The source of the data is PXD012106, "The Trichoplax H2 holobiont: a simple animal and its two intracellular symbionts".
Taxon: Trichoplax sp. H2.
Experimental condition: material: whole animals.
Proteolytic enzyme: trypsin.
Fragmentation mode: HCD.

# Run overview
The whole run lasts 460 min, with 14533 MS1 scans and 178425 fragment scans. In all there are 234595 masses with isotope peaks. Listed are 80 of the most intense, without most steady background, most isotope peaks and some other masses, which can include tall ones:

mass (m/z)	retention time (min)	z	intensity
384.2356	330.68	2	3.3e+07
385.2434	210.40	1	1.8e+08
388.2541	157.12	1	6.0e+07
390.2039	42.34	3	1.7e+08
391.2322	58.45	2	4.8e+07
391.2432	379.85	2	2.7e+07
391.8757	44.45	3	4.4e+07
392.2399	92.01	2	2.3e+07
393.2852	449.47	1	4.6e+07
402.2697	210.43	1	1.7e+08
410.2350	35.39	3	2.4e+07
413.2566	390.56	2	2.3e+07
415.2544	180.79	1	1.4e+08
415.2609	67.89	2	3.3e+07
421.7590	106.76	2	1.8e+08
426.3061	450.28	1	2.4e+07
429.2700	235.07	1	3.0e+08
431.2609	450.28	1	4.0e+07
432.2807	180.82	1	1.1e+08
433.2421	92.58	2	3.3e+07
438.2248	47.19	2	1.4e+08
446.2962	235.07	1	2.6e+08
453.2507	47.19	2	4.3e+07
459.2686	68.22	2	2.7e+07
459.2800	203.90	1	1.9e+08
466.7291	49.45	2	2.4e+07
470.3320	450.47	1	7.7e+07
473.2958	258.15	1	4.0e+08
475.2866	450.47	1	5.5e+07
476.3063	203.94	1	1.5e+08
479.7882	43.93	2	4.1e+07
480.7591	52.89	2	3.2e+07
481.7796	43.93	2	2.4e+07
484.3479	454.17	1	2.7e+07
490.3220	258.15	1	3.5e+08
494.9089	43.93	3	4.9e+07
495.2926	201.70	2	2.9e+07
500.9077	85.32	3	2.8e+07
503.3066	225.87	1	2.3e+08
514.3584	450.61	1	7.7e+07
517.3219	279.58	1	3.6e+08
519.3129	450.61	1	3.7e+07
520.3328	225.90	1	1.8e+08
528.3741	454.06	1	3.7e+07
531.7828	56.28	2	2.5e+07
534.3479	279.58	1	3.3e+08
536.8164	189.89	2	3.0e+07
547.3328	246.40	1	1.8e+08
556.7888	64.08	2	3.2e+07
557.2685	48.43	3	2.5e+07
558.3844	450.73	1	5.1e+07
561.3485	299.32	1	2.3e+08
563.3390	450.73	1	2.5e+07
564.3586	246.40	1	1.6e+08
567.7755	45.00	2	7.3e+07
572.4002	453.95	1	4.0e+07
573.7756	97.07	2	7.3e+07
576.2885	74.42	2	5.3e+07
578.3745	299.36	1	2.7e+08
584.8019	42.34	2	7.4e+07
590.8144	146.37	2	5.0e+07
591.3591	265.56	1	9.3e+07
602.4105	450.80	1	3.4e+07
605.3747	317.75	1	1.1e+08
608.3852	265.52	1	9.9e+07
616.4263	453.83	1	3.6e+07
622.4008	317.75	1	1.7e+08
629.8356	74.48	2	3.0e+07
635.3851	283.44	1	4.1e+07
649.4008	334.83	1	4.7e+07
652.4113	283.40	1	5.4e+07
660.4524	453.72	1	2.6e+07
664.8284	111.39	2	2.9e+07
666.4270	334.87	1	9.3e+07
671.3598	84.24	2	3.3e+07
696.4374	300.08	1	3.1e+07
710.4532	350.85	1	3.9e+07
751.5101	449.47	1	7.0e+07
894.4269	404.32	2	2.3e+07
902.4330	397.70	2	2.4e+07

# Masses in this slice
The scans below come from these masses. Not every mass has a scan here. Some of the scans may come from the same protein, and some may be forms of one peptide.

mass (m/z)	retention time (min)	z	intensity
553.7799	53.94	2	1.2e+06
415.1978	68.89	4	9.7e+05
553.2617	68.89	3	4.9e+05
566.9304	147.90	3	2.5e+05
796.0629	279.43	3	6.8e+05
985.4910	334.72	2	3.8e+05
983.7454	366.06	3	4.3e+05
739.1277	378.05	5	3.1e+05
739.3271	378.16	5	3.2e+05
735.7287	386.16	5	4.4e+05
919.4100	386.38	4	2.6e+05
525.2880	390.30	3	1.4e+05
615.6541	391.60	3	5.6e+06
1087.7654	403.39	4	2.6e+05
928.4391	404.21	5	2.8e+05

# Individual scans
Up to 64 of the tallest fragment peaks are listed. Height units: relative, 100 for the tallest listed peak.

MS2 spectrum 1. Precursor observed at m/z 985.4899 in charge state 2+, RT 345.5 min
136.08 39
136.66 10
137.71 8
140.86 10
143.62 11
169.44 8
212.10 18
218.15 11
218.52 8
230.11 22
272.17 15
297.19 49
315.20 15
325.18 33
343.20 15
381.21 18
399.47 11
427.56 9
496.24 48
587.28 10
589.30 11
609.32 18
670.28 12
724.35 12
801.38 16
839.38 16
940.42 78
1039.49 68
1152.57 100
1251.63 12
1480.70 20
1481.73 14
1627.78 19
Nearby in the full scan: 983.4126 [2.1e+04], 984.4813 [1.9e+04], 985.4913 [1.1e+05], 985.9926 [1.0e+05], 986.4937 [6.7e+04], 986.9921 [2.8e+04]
Putative peptide: AGTIFDNVLVTDDIDYAK (very strong)
From: Calreticulin (TRIADDRAFT_63359, B3S3X6, Trichoplax adhaerens)
What each peak is:
136.08 39 Imm-Y
136.66 10 n/a
137.71 8 n/a
140.86 10 n/a
143.62 11 n/a
169.44 8 n/a
212.10 18 b3-H2O
218.15 11 y2
218.52 8 n/a
230.11 22 b3
272.17 15 n/a
297.19 49 n/a
315.20 15 a4
325.18 33 b4-H2O
343.20 15 b4
381.21 18 y3
399.47 11 n/a
427.56 9 n/a
496.24 48 y4
587.28 10 b6-H2O
589.30 11 n/a
609.32 18 y5
670.28 12 n/a
724.35 12 y6
801.38 16 b8-NH3
839.38 16 y7
940.42 78 y8
1039.49 68 y9
1152.57 100 y10
1251.63 12 y11
1480.70 20 y13
1481.73 14 n/a
1627.78 19 y14

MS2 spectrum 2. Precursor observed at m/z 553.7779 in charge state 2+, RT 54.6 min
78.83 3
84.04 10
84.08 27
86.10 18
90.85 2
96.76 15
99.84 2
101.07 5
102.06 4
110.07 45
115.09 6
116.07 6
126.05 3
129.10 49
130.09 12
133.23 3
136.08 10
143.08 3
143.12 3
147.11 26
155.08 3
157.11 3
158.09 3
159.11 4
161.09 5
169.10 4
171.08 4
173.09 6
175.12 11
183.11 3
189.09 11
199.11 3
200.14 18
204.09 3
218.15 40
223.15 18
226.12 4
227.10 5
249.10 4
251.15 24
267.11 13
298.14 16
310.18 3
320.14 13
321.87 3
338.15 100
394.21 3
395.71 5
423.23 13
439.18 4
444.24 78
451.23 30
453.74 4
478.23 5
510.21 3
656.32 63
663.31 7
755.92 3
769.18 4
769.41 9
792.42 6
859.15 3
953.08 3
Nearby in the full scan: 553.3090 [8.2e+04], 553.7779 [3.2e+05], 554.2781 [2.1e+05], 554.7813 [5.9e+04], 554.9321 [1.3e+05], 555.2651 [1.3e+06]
Putative peptide: AEHIPDPEAK (very strong)
From: Calreticulin (TRIADDRAFT_63359, B3S3X6, Trichoplax adhaerens)
What each peak is:
78.83 3 n/a
84.04 10 Imm-E-H2O
84.08 27 Imm-K-NH3
86.10 18 Imm-L/I
90.85 2 n/a
96.76 15 n/a
99.84 2 n/a
101.07 5 n/a
102.06 4 Imm-E
110.07 45 Imm-H
115.09 6 n/a
116.07 6 n/a
126.05 3 n/a
129.10 49 y1-H2O
130.09 12 y1-NH3
133.23 3 n/a
136.08 10 n/a
143.08 3 n/a
143.12 3 n/a
147.11 26 y1
155.08 3 n/a
157.11 3 n/a
158.09 3 n/a
159.11 4 n/a
161.09 5 n/a
169.10 4 n/a
171.08 4 n/a
173.09 6 a2
175.12 11 n/a
183.11 3 n/a
189.09 11 n/a
199.11 3 int. PE-CO
200.14 18 y2-H2O
204.09 3 n/a
218.15 40 y2
223.15 18 int. HI-CO
226.12 4 n/a
227.10 5 int. PE
249.10 4 int. EH-H2O
251.15 24 int. HI
267.11 13 int. EH
298.14 16 int. PEA
310.18 3 n/a
320.14 13 b3-H2O
321.87 3 n/a
338.15 100 b3
394.21 3 n/a
395.71 5 n/a
423.23 13 a4
439.18 4 int. PDPE
444.24 78 y4
451.23 30 b4
453.74 4 y8(2+)
478.23 5 n/a
510.21 3 n/a
656.32 63 y6
663.31 7 b6
755.92 3 n/a
769.18 4 n/a
769.41 9 y7
792.42 6 n/a
859.15 3 n/a
953.08 3 n/a

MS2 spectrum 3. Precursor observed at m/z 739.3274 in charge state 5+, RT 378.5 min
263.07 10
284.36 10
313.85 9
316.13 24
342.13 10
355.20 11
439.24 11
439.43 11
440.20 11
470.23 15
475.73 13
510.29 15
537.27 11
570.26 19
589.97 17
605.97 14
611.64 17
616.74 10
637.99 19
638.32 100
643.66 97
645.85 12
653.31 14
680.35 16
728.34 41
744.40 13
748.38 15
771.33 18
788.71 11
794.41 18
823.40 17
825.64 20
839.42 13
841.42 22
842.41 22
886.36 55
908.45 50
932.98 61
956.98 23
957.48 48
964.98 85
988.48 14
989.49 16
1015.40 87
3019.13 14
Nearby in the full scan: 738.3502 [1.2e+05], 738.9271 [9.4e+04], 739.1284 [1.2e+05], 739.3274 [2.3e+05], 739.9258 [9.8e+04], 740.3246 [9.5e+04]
Putative peptide: KPEDWDDEM(ox)DGEWEPPMIDNPEFKGEWKPK with an M+2 precursor (moderate); KPEDWDDEMDGEWEPPM(ox)IDNPEFKGEWKPK with an M+2 precursor (very weak)
From: Calreticulin (TRIADDRAFT_63359, B3S3X6, Trichoplax adhaerens)
What each peak is under the best match:
263.07 10 n/a
284.36 10 n/a
313.85 9 n/a
316.13 24 n/a
342.13 10 int. PED
355.20 11 b3
439.24 11 n/a
439.43 11 n/a
440.20 11 n/a
470.23 15 b4
475.73 13 n/a
510.29 15 y8(2+)
537.27 11 n/a
570.26 19 n/a
589.97 17 n/a
605.97 14 y15(3+)
611.64 17 n/a
616.74 10 n/a
637.99 19 n/a
638.32 100 y16(3+)
643.66 97 n/a
645.85 12 n/a
653.31 14 n/a
680.35 16 y11(2+)
728.34 41 n/a
744.40 13 y6
748.38 15 n/a
771.33 18 b6
788.71 11 n/a
794.41 18 y13(2+)
823.40 17 n/a
825.64 20 n/a
839.42 13 n/a
841.42 22 n/a
842.41 22 n/a
886.36 55 b7
908.45 50 y15(2+)
932.98 61 n/a
956.98 23 y16(2+)
957.48 48 y16(2+) M+1
964.98 85 n/a
988.48 14 n/a
989.49 16 n/a
1015.40 87 b8
3019.13 14 n/a

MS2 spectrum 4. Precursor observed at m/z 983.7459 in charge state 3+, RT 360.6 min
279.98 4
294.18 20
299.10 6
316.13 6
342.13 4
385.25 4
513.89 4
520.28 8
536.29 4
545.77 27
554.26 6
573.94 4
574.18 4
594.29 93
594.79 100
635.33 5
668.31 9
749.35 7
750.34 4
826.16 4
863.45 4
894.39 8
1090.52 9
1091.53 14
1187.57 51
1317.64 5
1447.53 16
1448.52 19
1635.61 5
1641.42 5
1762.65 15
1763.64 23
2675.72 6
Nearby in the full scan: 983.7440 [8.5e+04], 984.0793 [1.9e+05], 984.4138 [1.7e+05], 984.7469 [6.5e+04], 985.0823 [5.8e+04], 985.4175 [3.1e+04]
Putative peptide: KPEDWDDEMDGEWEPPMIDNPEFK (strong)
From: Calreticulin (TRIADDRAFT_63359, B3S3X6, Trichoplax adhaerens)
What each peak is:
279.98 4 n/a
294.18 20 y2
299.10 6 n/a
316.13 6 int. EW
342.13 4 int. PED
385.25 4 n/a
513.89 4 n/a
520.28 8 y4
536.29 4 n/a
545.77 27 y9(2+)
554.26 6 int. PPMID
573.94 4 n/a
574.18 4 n/a
594.29 93 y10(2+)
594.79 100 y10(2+) M+1
635.33 5 n/a
668.31 9 int. PPMIDN
749.35 7 y6
750.34 4 n/a
826.16 4 n/a
863.45 4 n/a
894.39 8 n/a
1090.52 9 y9
1091.53 14 n/a
1187.57 51 y10
1317.64 5 n/a
1447.53 16 b12
1448.52 19 b12 M+1
1635.61 5 n/a
1641.42 5 n/a
1762.65 15 b14
1763.64 23 b14 M+1
2675.72 6 n/a

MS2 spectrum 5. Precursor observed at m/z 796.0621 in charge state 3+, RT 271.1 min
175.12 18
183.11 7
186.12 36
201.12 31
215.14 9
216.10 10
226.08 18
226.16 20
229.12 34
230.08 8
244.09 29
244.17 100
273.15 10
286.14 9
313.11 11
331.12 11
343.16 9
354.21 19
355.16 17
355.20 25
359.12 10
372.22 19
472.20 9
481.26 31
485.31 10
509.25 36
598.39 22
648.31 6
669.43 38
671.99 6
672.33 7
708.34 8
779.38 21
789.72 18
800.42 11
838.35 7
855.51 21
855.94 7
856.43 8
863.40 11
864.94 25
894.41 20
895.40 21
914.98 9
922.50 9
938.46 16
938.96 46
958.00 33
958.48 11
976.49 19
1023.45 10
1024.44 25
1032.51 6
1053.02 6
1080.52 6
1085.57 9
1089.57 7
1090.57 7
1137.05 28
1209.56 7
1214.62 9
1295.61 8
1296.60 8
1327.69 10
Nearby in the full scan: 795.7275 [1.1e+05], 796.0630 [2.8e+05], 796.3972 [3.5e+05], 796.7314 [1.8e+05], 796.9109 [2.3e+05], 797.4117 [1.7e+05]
Putative peptide: IDNESVESGKLEDDWALLQPK (very strong)
From: Calreticulin (TRIADDRAFT_63359, B3S3X6, Trichoplax adhaerens)
What each peak is:
175.12 18 n/a
183.11 7 n/a
186.12 36 int. GK
201.12 31 a2
215.14 9 n/a
216.10 10 int. NE-CO
226.08 18 int. NE-H2O
226.16 20 y2-H2O
229.12 34 b2
230.08 8 int. DN
244.09 29 int. NE
244.17 100 y2
273.15 10 int. SGK
286.14 9 n/a
313.11 11 int. NES-H2O
331.12 11 int. NES
343.16 9 b3
354.21 19 y3-H2O
355.16 17 n/a
355.20 25 y3-NH3
359.12 10 int. DNE
372.22 19 y3
472.20 9 b4
481.26 31 n/a
485.31 10 y4
509.25 36 n/a
598.39 22 y5
648.31 6 n/a
669.43 38 y6
671.99 6 n/a
672.33 7 n/a
708.34 8 n/a
779.38 21 n/a
789.72 18 n/a
800.42 11 y14(2+)
838.35 7 n/a
855.51 21 y7
855.94 7 y15-H2O(2+)
856.43 8 y15-NH3(2+)
863.40 11 n/a
864.94 25 y15(2+)
894.41 20 n/a
895.40 21 n/a
914.98 9 n/a
922.50 9 n/a
938.46 16 n/a
938.96 46 n/a
958.00 33 y17(2+)
958.48 11 n/a
976.49 19 n/a
1023.45 10 n/a
1024.44 25 n/a
1032.51 6 n/a
1053.02 6 n/a
1080.52 6 n/a
1085.57 9 y9
1089.57 7 n/a
1090.57 7 n/a
1137.05 28 y20(2+)
1209.56 7 n/a
1214.62 9 y10
1295.61 8 n/a
1296.60 8 n/a
1327.69 10 y11

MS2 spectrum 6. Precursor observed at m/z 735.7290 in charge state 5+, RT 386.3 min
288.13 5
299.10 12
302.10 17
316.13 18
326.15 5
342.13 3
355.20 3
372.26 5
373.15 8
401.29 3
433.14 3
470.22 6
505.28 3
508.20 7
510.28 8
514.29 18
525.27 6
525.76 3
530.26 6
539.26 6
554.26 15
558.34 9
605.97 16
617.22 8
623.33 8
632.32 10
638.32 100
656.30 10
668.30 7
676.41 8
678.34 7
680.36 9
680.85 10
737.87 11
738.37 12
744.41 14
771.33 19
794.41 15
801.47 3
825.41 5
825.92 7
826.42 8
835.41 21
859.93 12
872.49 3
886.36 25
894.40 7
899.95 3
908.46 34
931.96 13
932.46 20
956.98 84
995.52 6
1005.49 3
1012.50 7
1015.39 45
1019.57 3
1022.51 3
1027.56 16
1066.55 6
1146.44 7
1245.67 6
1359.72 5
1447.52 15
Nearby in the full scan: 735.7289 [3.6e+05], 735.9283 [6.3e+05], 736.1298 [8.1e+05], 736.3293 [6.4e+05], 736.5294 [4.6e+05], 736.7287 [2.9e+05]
Compared with scan 4, the neutral mass is about 725.39 Da heavier. Shared peaks include scan 4's b12. Shifted by that mass, divided by the ion's charge: that scan's y2 to 1019.57 (y8 here), y4 to 1245.67 (y10 here), y9(2+) to 908.46 (y15(2+) here), y10(2+) to 956.98 (y16(2+) here).
Putative peptide: KPEDWDDEMDGEWEPPMIDNPEFKGEWKPK (very strong)
From: Calreticulin (TRIADDRAFT_63359, B3S3X6, Trichoplax adhaerens)
What each peak is:
288.13 5 int. EW-CO
299.10 12 n/a
302.10 17 int. DGE
316.13 18 int. EW
326.15 5 int. PPM
342.13 3 int. PED
355.20 3 b3
372.26 5 y3
373.15 8 int. GEW
401.29 3 n/a
433.14 3 int. EMDG
470.22 6 b4
505.28 3 n/a
508.20 7 b8(2+)
510.28 8 y8(2+)
514.29 18 n/a
525.27 6 n/a
525.76 3 n/a
530.26 6 n/a
539.26 6 n/a
554.26 15 int. PPMID
558.34 9 y4
605.97 16 y15(3+)
617.22 8 n/a
623.33 8 y10(2+)
632.32 10 n/a
638.32 100 y16(3+)
656.30 10 b5
668.30 7 int. PPMIDN
676.41 8 n/a
678.34 7 n/a
680.36 9 y11(2+)
680.85 10 n/a
737.87 11 y12(2+)
738.37 12 y12(2+) M+1
744.41 14 y6
771.33 19 b6
794.41 15 y13(2+)
801.47 3 n/a
825.41 5 n/a
825.92 7 n/a
826.42 8 n/a
835.41 21 n/a
859.93 12 y14(2+)
872.49 3 y7
886.36 25 b7
894.40 7 n/a
899.95 3 y15-NH3(2+)
908.46 34 y15(2+)
931.96 13 n/a
932.46 20 n/a
956.98 84 y16(2+)
995.52 6 n/a
1005.49 3 n/a
1012.50 7 y17-H2O(2+)
1015.39 45 b8
1019.57 3 y8
1022.51 3 n/a
1027.56 16 n/a
1066.55 6 n/a
1146.44 7 b9
1245.67 6 y10
1359.72 5 n/a
1447.52 15 b12
Apparently also in the isolation window: KDFSTVFLGANPEAIDLLEK [z=3] - 678.34 is b6 | 801.47 is y7 | 825.41 is b7 | 995.52 is b9 | 1027.56 is y9 | 1066.55 is b10

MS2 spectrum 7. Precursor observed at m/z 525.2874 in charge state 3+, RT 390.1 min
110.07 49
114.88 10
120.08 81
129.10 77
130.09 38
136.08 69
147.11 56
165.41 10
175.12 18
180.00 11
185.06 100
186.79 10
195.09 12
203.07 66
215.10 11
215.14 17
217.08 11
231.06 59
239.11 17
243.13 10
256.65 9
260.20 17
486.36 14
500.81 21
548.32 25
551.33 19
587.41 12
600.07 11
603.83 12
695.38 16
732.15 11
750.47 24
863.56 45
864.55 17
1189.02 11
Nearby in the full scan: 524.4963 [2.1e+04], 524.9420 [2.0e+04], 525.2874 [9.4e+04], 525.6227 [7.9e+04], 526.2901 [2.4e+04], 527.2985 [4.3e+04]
Putative peptide: DDELTHLYTLILK (very strong)
From: Calreticulin (TRIADDRAFT_63359, B3S3X6, Trichoplax adhaerens)
What each peak is:
110.07 49 Imm-H
114.88 10 n/a
120.08 81 n/a
129.10 77 y1-H2O
130.09 38 y1-NH3
136.08 69 Imm-Y
147.11 56 y1
165.41 10 n/a
175.12 18 n/a
180.00 11 n/a
185.06 100 n/a
186.79 10 n/a
195.09 12 n/a
203.07 66 a2
215.10 11 n/a
215.14 17 int. LT
217.08 11 n/a
231.06 59 b2
239.11 17 int. TH
243.13 10 int. EL
256.65 9 n/a
260.20 17 y2
486.36 14 y4
500.81 21 y8(2+)
548.32 25 n/a
551.33 19 y9(2+)
587.41 12 y5
600.07 11 n/a
603.83 12 n/a
695.38 16 n/a
732.15 11 n/a
750.47 24 y6
863.56 45 y7
864.55 17 n/a
1189.02 11 n/a

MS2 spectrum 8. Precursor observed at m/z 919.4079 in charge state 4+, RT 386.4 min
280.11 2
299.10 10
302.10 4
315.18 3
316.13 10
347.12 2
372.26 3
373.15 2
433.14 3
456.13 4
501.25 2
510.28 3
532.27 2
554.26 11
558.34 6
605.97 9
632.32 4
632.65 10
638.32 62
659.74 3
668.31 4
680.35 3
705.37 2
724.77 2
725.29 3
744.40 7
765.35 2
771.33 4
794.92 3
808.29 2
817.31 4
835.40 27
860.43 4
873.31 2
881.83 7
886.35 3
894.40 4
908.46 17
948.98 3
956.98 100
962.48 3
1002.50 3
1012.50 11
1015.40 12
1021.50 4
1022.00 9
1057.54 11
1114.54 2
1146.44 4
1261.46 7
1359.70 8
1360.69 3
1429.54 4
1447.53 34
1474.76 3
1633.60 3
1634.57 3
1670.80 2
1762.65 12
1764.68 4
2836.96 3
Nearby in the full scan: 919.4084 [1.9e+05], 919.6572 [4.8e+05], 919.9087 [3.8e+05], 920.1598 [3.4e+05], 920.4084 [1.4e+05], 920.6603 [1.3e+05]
The same neutral mass as scan 6, in a different charge state and at about the same time. Recurring here: scan 6's y4, y6, y8(2+), y11(2+), y15(2+), y15(3+), y16(2+) and y16(3+).
Putative peptide: KPEDWDDEMDGEWEPPMIDNPEFKGEWKPK (very strong)
From: Calreticulin (TRIADDRAFT_63359, B3S3X6, Trichoplax adhaerens)
What each peak is:
280.11 2 n/a
299.10 10 n/a
302.10 4 int. DGE
315.18 3 int. WK
316.13 10 int. EW
347.12 2 n/a
372.26 3 y3
373.15 2 int. GEW
433.14 3 int. EMDG
456.13 4 n/a
501.25 2 n/a
510.28 3 y8(2+)
532.27 2 n/a
554.26 11 int. PPMID
558.34 6 y4
605.97 9 y15(3+)
632.32 4 n/a
632.65 10 n/a
638.32 62 y16(3+)
659.74 3 b11(2+)
668.31 4 int. PPMIDN
680.35 3 y11(2+)
705.37 2 n/a
724.77 2 n/a
725.29 3 n/a
744.40 7 y6
765.35 2 n/a
771.33 4 b6
794.92 3 n/a
808.29 2 b13-H2O(2+)
817.31 4 b13(2+)
835.40 27 n/a
860.43 4 n/a
873.31 2 b14-NH3(2+)
881.83 7 b14(2+)
886.35 3 b7
894.40 4 n/a
908.46 17 y15(2+)
948.98 3 n/a
956.98 100 y16(2+)
962.48 3 n/a
1002.50 3 n/a
1012.50 11 y17-H2O(2+)
1015.40 12 b8
1021.50 4 y17(2+)
1022.00 9 y17(2+) M+1
1057.54 11 n/a
1114.54 2 y18(2+)
1146.44 4 b9
1261.46 7 b10
1359.70 8 y11
1360.69 3 n/a
1429.54 4 b12-H2O
1447.53 34 b12
1474.76 3 n/a
1633.60 3 b13
1634.57 3 n/a
1670.80 2 n/a
1762.65 12 b14
1764.68 4 n/a
2836.96 3 n/a

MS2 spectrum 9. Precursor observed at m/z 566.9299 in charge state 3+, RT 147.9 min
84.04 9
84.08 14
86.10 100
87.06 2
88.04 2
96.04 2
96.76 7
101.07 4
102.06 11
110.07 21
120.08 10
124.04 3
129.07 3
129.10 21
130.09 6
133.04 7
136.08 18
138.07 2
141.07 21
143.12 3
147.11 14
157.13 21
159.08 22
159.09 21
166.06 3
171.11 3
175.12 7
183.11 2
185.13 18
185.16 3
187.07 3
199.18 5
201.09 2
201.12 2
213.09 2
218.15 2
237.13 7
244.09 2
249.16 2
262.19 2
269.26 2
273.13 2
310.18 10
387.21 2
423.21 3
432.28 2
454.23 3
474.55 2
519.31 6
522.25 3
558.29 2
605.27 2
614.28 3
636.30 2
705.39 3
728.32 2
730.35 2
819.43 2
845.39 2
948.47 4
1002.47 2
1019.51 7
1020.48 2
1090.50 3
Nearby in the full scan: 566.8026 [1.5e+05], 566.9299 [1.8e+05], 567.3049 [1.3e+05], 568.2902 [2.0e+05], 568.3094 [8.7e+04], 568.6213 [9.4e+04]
Putative peptide: GEWVHPEIDNPDYK (very strong)
From: Calreticulin (TRIADDRAFT_63359, B3S3X6, Trichoplax adhaerens)
What each peak is:
84.04 9 Imm-E-H2O
84.08 14 Imm-K-NH3
86.10 100 Imm-L/I
87.06 2 Imm-N
88.04 2 Imm-D
96.04 2 n/a
96.76 7 n/a
101.07 4 n/a
102.06 11 Imm-E
110.07 21 Imm-H
120.08 10 n/a
124.04 3 n/a
129.07 3 n/a
129.10 21 y1-H2O
130.09 6 y1-NH3
133.04 7 n/a
136.08 18 Imm-Y
138.07 2 n/a
141.07 21 n/a
143.12 3 n/a
147.11 14 y1
157.13 21 n/a
159.08 22 a2
159.09 21 Imm-W
166.06 3 n/a
171.11 3 n/a
175.12 7 n/a
183.11 2 n/a
185.13 18 n/a
185.16 3 n/a
187.07 3 b2
199.18 5 n/a
201.09 2 n/a
201.12 2 n/a
213.09 2 int. PD
218.15 2 n/a
237.13 7 int. VH
244.09 2 n/a
249.16 2 n/a
262.19 2 n/a
269.26 2 n/a
273.13 2 n/a
310.18 10 y2
387.21 2 n/a
423.21 3 int. WVH
432.28 2 n/a
454.23 3 n/a
474.55 2 n/a
519.31 6 n/a
522.25 3 y4
558.29 2 n/a
605.27 2 y10-H2O(2+)
614.28 3 y10(2+)
636.30 2 y5
705.39 3 n/a
728.32 2 n/a
730.35 2 n/a
819.43 2 n/a
845.39 2 n/a
948.47 4 b8
1002.47 2 n/a
1019.51 7 n/a
1020.48 2 n/a
1090.50 3 y9
Apparently also in the isolation window: IAENWSTLAK [z=2] - 185.13 is b2 | 218.15 is y2 | 432.28 is y4 | 519.31 is y5 | 819.43 is y7 | 1019.51 is y9

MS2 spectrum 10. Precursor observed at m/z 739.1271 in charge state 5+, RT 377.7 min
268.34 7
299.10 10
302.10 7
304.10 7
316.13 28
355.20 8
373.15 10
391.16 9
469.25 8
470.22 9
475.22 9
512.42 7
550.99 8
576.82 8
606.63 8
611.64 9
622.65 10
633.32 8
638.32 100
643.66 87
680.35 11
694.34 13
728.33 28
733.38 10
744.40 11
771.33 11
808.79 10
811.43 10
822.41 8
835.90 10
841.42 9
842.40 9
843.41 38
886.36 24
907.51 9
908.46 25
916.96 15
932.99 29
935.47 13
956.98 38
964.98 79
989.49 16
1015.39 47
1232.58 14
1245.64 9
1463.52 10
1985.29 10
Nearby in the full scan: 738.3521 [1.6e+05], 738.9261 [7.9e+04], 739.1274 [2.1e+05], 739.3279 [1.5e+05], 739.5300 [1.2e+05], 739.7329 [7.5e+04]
Putative peptide: KPEDWDDEM(ox)DGEWEPPMIDNPEFKGEWKPK with an M+1 precursor (strong)
From: Calreticulin (TRIADDRAFT_63359, B3S3X6, Trichoplax adhaerens)
What each peak is:
268.34 7 n/a
299.10 10 n/a
302.10 7 n/a
304.10 7 n/a
316.13 28 n/a
355.20 8 b3
373.15 10 n/a
391.16 9 n/a
469.25 8 n/a
470.22 9 b4
475.22 9 n/a
512.42 7 n/a
550.99 8 n/a
576.82 8 n/a
606.63 8 n/a
611.64 9 n/a
622.65 10 n/a
633.32 8 n/a
638.32 100 y16(3+)
643.66 87 n/a
680.35 11 y11(2+)
694.34 13 n/a
728.33 28 n/a
733.38 10 n/a
744.40 11 y6
771.33 11 b6
808.79 10 n/a
811.43 10 n/a
822.41 8 n/a
835.90 10 n/a
841.42 9 n/a
842.40 9 n/a
843.41 38 n/a
886.36 24 b7
907.51 9 n/a
908.46 25 y15(2+)
916.96 15 n/a
932.99 29 n/a
935.47 13 n/a
956.98 38 y16(2+)
964.98 79 n/a
989.49 16 n/a
1015.39 47 b8
1232.58 14 n/a
1245.64 9 y10
1463.52 10 b12
1985.29 10 n/a

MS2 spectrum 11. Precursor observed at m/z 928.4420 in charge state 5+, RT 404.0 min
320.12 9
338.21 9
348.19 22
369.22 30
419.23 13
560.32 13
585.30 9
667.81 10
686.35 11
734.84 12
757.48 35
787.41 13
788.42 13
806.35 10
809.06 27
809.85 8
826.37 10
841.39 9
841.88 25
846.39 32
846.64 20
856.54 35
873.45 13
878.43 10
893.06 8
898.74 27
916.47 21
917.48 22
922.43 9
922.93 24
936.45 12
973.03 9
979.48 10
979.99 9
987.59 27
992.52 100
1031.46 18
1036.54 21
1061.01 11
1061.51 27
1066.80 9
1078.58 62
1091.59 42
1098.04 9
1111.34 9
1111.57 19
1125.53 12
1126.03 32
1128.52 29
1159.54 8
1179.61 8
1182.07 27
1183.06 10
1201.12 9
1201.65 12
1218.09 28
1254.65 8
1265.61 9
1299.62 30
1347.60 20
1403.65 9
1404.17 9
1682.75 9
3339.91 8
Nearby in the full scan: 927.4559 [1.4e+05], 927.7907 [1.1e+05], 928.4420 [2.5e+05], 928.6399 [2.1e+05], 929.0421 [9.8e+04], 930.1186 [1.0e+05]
Putative peptide: YKGEWVHPEIDNPDYKEDSNLYLFEDNAYVGFDLWQVK with an M+2 precursor (weak)
From: Calreticulin (TRIADDRAFT_63359, B3S3X6, Trichoplax adhaerens), if the peptide is right
What each peak is:
320.12 9 int. GFD
338.21 9 n/a
348.19 22 n/a
369.22 30 n/a
419.23 13 n/a
560.32 13 y4
585.30 9 n/a
667.81 10 n/a
686.35 11 n/a
734.84 12 b12(2+)
757.48 35 n/a
787.41 13 n/a
788.42 13 y6
806.35 10 b20(3+)
809.06 27 n/a
809.85 8 n/a
826.37 10 n/a
841.39 9 n/a
841.88 25 n/a
846.39 32 n/a
846.64 20 n/a
856.54 35 n/a
873.45 13 n/a
878.43 10 n/a
893.06 8 n/a
898.74 27 n/a
916.47 21 n/a
917.48 22 y7-H2O
922.43 9 b15(2+)
922.93 24 b15(2+) M+1
936.45 12 n/a
973.03 9 n/a
979.48 10 b8-H2O
979.99 9 n/a
987.59 27 n/a
992.52 100 y8
1031.46 18 n/a
1036.54 21 n/a
1061.01 11 n/a
1061.51 27 n/a
1066.80 9 n/a
1078.58 62 n/a
1091.59 42 y9
1098.04 9 n/a
1111.34 9 n/a
1111.57 19 n/a
1125.53 12 n/a
1126.03 32 n/a
1128.52 29 n/a
1159.54 8 n/a
1179.61 8 n/a
1182.07 27 n/a
1183.06 10 n/a
1201.12 9 n/a
1201.65 12 n/a
1218.09 28 n/a
1254.65 8 y10
1265.61 9 n/a
1299.62 30 n/a
1347.60 20 n/a
1403.65 9 b23(2+)
1404.17 9 n/a
1682.75 9 b28-H2O(2+)
3339.91 8 n/a

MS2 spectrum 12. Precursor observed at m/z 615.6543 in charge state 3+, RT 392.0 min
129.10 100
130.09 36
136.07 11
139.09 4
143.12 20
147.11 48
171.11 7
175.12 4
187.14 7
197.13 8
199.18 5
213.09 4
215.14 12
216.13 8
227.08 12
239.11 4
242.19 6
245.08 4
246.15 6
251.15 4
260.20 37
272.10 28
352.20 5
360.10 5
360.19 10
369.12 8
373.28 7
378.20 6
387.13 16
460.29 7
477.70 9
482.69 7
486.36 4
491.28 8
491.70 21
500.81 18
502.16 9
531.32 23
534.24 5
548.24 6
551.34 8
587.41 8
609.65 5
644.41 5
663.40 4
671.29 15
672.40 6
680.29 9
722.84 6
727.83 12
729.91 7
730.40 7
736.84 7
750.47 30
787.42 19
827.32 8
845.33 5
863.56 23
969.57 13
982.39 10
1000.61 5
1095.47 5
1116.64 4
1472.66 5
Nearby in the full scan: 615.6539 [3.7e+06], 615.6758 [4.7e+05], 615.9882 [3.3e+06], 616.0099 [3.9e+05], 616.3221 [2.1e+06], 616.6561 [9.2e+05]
Against scan 7, the neutral mass is about 271.10 Da heavier. The peaks in common include scan 7's y1, y2, y4, y5, y6, y7, y8(2+) and y9(2+). Moved by the same mass: that scan's b2 to 502.16 (b4 here).
Putative peptide: C(pyrocam)KDDELTHLYTLILK (moderate)
From: Calreticulin (TRIADDRAFT_63359, B3S3X6, Trichoplax adhaerens), if the peptide is right
What each peak is:
129.10 100 y1-H2O
130.09 36 y1-NH3
136.07 11 Imm-Y
139.09 4 n/a
143.12 20 n/a
147.11 48 y1
171.11 7 n/a
175.12 4 n/a
187.14 7 y3(2+)
197.13 8 int. LT-H2O
199.18 5 n/a
213.09 4 n/a
215.14 12 int. LT
216.13 8 n/a
227.08 12 n/a
239.11 4 int. TH
242.19 6 y2-H2O
245.08 4 int. DE
246.15 6 n/a
251.15 4 int. HL
260.20 37 y2
272.10 28 b2
352.20 5 int. LTH
360.10 5 int. DDE
360.19 10 int. LYT-H2O
369.12 8 b3-H2O
373.28 7 y3
378.20 6 int. LYT
387.13 16 b3
460.29 7 n/a
477.70 9 n/a
482.69 7 b8-H2O(2+)
486.36 4 y4
491.28 8 int. LYTL
491.70 21 b8(2+)
500.81 18 y8(2+)
502.16 9 b4
531.32 23 n/a
534.24 5 n/a
548.24 6 b9(2+)
551.34 8 y9(2+)
587.41 8 y5
609.65 5 p-H2O(3+)
644.41 5 n/a
663.40 4 y11-H2O(2+)
671.29 15 b11-H2O(2+)
672.40 6 y11(2+)
680.29 9 b11(2+)
722.84 6 n/a
727.83 12 b12-H2O(2+)
729.91 7 y12(2+)
730.40 7 n/a
736.84 7 b12(2+)
750.47 30 y6
787.42 19 y13(2+)
827.32 8 b7-H2O
845.33 5 b7
863.56 23 y7
969.57 13 n/a
982.39 10 b8
1000.61 5 y8
1095.47 5 b9
1116.64 4 n/a
1472.66 5 b12

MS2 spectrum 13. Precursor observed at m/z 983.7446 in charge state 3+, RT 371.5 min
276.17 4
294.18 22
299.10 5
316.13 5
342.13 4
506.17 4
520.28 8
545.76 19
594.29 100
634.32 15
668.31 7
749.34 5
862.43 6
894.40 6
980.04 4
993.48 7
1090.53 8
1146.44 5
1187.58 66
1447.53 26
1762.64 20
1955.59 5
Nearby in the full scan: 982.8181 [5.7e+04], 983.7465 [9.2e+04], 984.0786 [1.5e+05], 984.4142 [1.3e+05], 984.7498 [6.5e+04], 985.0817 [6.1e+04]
Same precursor as scan 4, but 11 min later. Recurring here: that scan's b14, y2, y4, y6, y9, y9(2+), y10 and y10(2+).
Putative peptide: KPEDWDDEMDGEWEPPMIDNPEFK (strong)
From: Calreticulin (TRIADDRAFT_63359, B3S3X6, Trichoplax adhaerens)
What each peak is:
276.17 4 y2-H2O
294.18 22 y2
299.10 5 n/a
316.13 5 int. EW
342.13 4 int. PED
506.17 4 n/a
520.28 8 y4
545.76 19 y9(2+)
594.29 100 y10(2+)
634.32 15 y5
668.31 7 int. PPMIDN
749.34 5 y6
862.43 6 y7
894.40 6 n/a
980.04 4 n/a
993.48 7 y8
1090.53 8 y9
1146.44 5 b9
1187.58 66 y10
1447.53 26 b12
1762.64 20 b14
1955.59 5 n/a

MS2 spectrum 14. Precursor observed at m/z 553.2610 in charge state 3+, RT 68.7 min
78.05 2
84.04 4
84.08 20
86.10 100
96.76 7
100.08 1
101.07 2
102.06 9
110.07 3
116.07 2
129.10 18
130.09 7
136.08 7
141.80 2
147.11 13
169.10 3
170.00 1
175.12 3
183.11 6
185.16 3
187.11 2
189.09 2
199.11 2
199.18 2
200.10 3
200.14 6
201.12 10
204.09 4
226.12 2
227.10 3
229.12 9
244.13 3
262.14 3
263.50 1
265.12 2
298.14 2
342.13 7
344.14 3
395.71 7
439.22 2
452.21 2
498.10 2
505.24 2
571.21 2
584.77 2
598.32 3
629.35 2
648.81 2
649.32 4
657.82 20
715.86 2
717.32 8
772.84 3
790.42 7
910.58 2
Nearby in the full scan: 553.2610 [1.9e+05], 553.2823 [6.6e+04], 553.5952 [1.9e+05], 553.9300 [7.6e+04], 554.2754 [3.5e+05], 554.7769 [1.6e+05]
Putative peptide: IDDPEDKKPDGWDK (very strong)
From: Calreticulin (TRIADDRAFT_63359, B3S3X6, Trichoplax adhaerens)
What each peak is:
78.05 2 n/a
84.04 4 Imm-E-H2O
84.08 20 Imm-K-NH3
86.10 100 Imm-L/I
96.76 7 n/a
100.08 1 n/a
101.07 2 n/a
102.06 9 Imm-E
110.07 3 n/a
116.07 2 n/a
129.10 18 y1-H2O
130.09 7 y1-NH3
136.08 7 n/a
141.80 2 n/a
147.11 13 y1
169.10 3 n/a
170.00 1 n/a
175.12 3 n/a
183.11 6 n/a
185.16 3 n/a
187.11 2 n/a
189.09 2 n/a
199.11 2 int. PE-CO
199.18 2 n/a
200.10 3 n/a
200.14 6 n/a
201.12 10 a2
204.09 4 n/a
226.12 2 n/a
227.10 3 int. PE
229.12 9 b2
244.13 3 y2-H2O
262.14 3 y2
263.50 1 n/a
265.12 2 n/a
298.14 2 n/a
342.13 7 int. DPE
344.14 3 b3
395.71 7 n/a
439.22 2 n/a
452.21 2 n/a
498.10 2 n/a
505.24 2 y4
571.21 2 int. PDGWD
584.77 2 n/a
598.32 3 int. PEDKK
629.35 2 n/a
648.81 2 y11-H2O(2+)
649.32 4 n/a
657.82 20 y11(2+)
715.86 2 n/a
717.32 8 y6
772.84 3 y13(2+)
790.42 7 n/a
910.58 2 n/a

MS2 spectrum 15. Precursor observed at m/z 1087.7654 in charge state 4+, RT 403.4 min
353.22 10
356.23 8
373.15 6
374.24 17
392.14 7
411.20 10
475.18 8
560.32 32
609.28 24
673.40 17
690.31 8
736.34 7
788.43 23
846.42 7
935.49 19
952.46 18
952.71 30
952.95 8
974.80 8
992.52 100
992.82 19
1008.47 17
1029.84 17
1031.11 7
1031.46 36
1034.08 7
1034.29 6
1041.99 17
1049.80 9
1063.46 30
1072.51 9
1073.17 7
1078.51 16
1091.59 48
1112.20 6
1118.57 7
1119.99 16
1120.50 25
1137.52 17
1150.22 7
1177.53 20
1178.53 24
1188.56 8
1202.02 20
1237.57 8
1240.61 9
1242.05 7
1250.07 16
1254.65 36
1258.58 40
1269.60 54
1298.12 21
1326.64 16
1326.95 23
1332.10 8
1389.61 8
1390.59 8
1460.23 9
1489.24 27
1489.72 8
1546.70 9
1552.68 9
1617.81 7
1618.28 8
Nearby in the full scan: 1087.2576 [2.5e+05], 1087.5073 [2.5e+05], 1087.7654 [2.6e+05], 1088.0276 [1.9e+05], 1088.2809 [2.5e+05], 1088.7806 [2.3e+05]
Putative peptide: GEWVHPEIDNPDYKEDSN(deam)LYLFEDNAYVGFDLWQVK with an M+2 precursor (weak); GEWVHPEIDNPDYKEDSNLYLFEDNAYVGFDLWQVK with an M+3 precursor (very weak); GEWVHPEIDN(deam)PDYKEDSNLYLFEDNAYVGFDLWQVK with an M+2 precursor (very weak)
From: Calreticulin (TRIADDRAFT_63359, B3S3X6, Trichoplax adhaerens)
What each peak is under the best match:
353.22 10 n/a
356.23 8 y3-H2O
373.15 6 b3
374.24 17 y3
392.14 7 int. FED
411.20 10 n/a
475.18 8 n/a
560.32 32 y4
609.28 24 b5
673.40 17 y5
690.31 8 n/a
736.34 7 n/a
788.43 23 y6
846.42 7 n/a
935.49 19 y7
952.46 18 n/a
952.71 30 n/a
952.95 8 n/a
974.80 8 n/a
992.52 100 y8
992.82 19 n/a
1008.47 17 n/a
1029.84 17 n/a
1031.11 7 n/a
1031.46 36 b26(3+)
1034.08 7 n/a
1034.29 6 n/a
1041.99 17 n/a
1049.80 9 n/a
1063.46 30 n/a
1072.51 9 n/a
1073.17 7 n/a
1078.51 16 n/a
1091.59 48 y9
1112.20 6 n/a
1118.57 7 n/a
1119.99 16 n/a
1120.50 25 b19(2+)
1137.52 17 n/a
1150.22 7 n/a
1177.53 20 b10
1178.53 24 n/a
1188.56 8 n/a
1202.02 20 b20(2+)
1237.57 8 n/a
1240.61 9 n/a
1242.05 7 n/a
1250.07 16 b21-NH3(2+)
1254.65 36 y10
1258.58 40 b21(2+)
1269.60 54 n/a
1298.12 21 n/a
1326.64 16 n/a
1326.95 23 n/a
1332.10 8 b22(2+)
1389.61 8 b12
1390.59 8 n/a
1460.23 9 n/a
1489.24 27 n/a
1489.72 8 n/a
1546.70 9 b26(2+)
1552.68 9 b13
1617.81 7 n/a
1618.28 8 n/a

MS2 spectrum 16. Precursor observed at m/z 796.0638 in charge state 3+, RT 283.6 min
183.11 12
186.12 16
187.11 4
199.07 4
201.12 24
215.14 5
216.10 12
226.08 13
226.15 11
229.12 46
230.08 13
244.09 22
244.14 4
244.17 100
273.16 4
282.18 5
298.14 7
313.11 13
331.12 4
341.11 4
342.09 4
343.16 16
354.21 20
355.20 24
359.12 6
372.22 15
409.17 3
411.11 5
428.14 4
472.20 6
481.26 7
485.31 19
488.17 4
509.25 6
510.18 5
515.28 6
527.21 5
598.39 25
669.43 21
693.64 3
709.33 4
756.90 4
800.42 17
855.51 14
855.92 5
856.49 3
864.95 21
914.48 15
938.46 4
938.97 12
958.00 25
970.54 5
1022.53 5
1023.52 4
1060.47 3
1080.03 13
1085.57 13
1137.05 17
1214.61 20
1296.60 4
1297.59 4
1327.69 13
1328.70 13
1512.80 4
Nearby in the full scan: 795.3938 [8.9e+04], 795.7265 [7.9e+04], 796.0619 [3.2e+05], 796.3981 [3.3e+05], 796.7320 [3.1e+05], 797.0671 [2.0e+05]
Same precursor as scan 5, but 12 min later. Recurring here: scan 5's y7, y9, y10, y11, y14(2+), y15(2+), y17(2+) and y20(2+).
Putative peptide: IDNESVESGKLEDDWALLQPK (very strong)
From: Calreticulin (TRIADDRAFT_63359, B3S3X6, Trichoplax adhaerens)
What each peak is:
183.11 12 n/a
186.12 16 int. GK
187.11 4 int. SV
199.07 4 n/a
201.12 24 a2
215.14 5 n/a
216.10 12 int. NE-CO
226.08 13 int. NE-H2O
226.15 11 y2-H2O
229.12 46 b2
230.08 13 int. DN
244.09 22 int. NE
244.14 4 n/a
244.17 100 y2
273.16 4 int. SGK
282.18 5 n/a
298.14 7 n/a
313.11 13 int. NES-H2O
331.12 4 int. NES
341.11 4 int. DNE-H2O
342.09 4 n/a
343.16 16 b3
354.21 20 y3-H2O
355.20 24 y3-NH3
359.12 6 int. DNE
372.22 15 y3
409.17 3 n/a
411.11 5 n/a
428.14 4 n/a
472.20 6 b4
481.26 7 n/a
485.31 19 y4
488.17 4 n/a
509.25 6 n/a
510.18 5 n/a
515.28 6 n/a
527.21 5 n/a
598.39 25 y5
669.43 21 y6
693.64 3 n/a
709.33 4 n/a
756.90 4 y13(2+)
800.42 17 y14(2+)
855.51 14 y7
855.92 5 n/a
856.49 3 n/a
864.95 21 y15(2+)
914.48 15 y16(2+)
938.46 4 n/a
938.97 12 n/a
958.00 25 y17(2+)
970.54 5 y8
1022.53 5 n/a
1023.52 4 n/a
1060.47 3 n/a
1080.03 13 n/a
1085.57 13 y9
1137.05 17 y20(2+)
1214.61 20 y10
1296.60 4 n/a
1297.59 4 n/a
1327.69 13 y11
1328.70 13 y11 M+1
1512.80 4 y13

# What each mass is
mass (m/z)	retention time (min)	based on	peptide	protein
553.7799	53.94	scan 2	AEHIPDPEAK	Calreticulin (B3S3X6)
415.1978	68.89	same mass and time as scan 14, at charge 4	IDDPEDKKPDGWDK	Calreticulin (B3S3X6)
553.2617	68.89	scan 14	IDDPEDKKPDGWDK	Calreticulin (B3S3X6)
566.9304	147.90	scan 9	GEWVHPEIDNPDYK	Calreticulin (B3S3X6)
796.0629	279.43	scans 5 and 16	IDNESVESGKLEDDWALLQPK	Calreticulin (B3S3X6)
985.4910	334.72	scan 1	AGTIFDNVLVTDDIDYAK	Calreticulin (B3S3X6)
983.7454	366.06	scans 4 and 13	KPEDWDDEMDGEWEPPMIDNPEFK	Calreticulin (B3S3X6)
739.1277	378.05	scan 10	KPEDWDDEM(ox)DGEWEPPMIDNPEFKGEWKPK with an M+1 precursor	Calreticulin (B3S3X6)
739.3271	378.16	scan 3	KPEDWDDEM(ox)DGEWEPPMIDNPEFKGEWKPK with an M+2 precursor (site uncertain)	Calreticulin (B3S3X6)
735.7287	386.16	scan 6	KPEDWDDEMDGEWEPPMIDNPEFKGEWKPK	Calreticulin (B3S3X6)
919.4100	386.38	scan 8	KPEDWDDEMDGEWEPPMIDNPEFKGEWKPK	Calreticulin (B3S3X6)
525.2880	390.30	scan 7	DDELTHLYTLILK	Calreticulin (B3S3X6)
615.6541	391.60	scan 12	C(pyrocam)KDDELTHLYTLILK (uncertain)	Calreticulin (B3S3X6), if the peptide is right
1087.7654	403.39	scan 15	GEWVHPEIDNPDYKEDSN(deam)LYLFEDNAYVGFDLWQVK with an M+2 precursor (uncertain)	Calreticulin (B3S3X6)
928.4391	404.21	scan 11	YKGEWVHPEIDNPDYKEDSNLYLFEDNAYVGFDLWQVK with an M+2 precursor (uncertain)	Calreticulin (B3S3X6), if the peptide is right

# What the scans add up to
- Scans 1, 2, 3, 4, 5, 6, 7, 8, 9, 10, 13, 14, 15 and 16: 9 peptides of Calreticulin (TRIADDRAFT_63359, B3S3X6, Trichoplax adhaerens). These scans cover residues 165-177, 186-206, 225-278 and 287-340 of its 411 residues. Scans 11 and 12 may belong here too.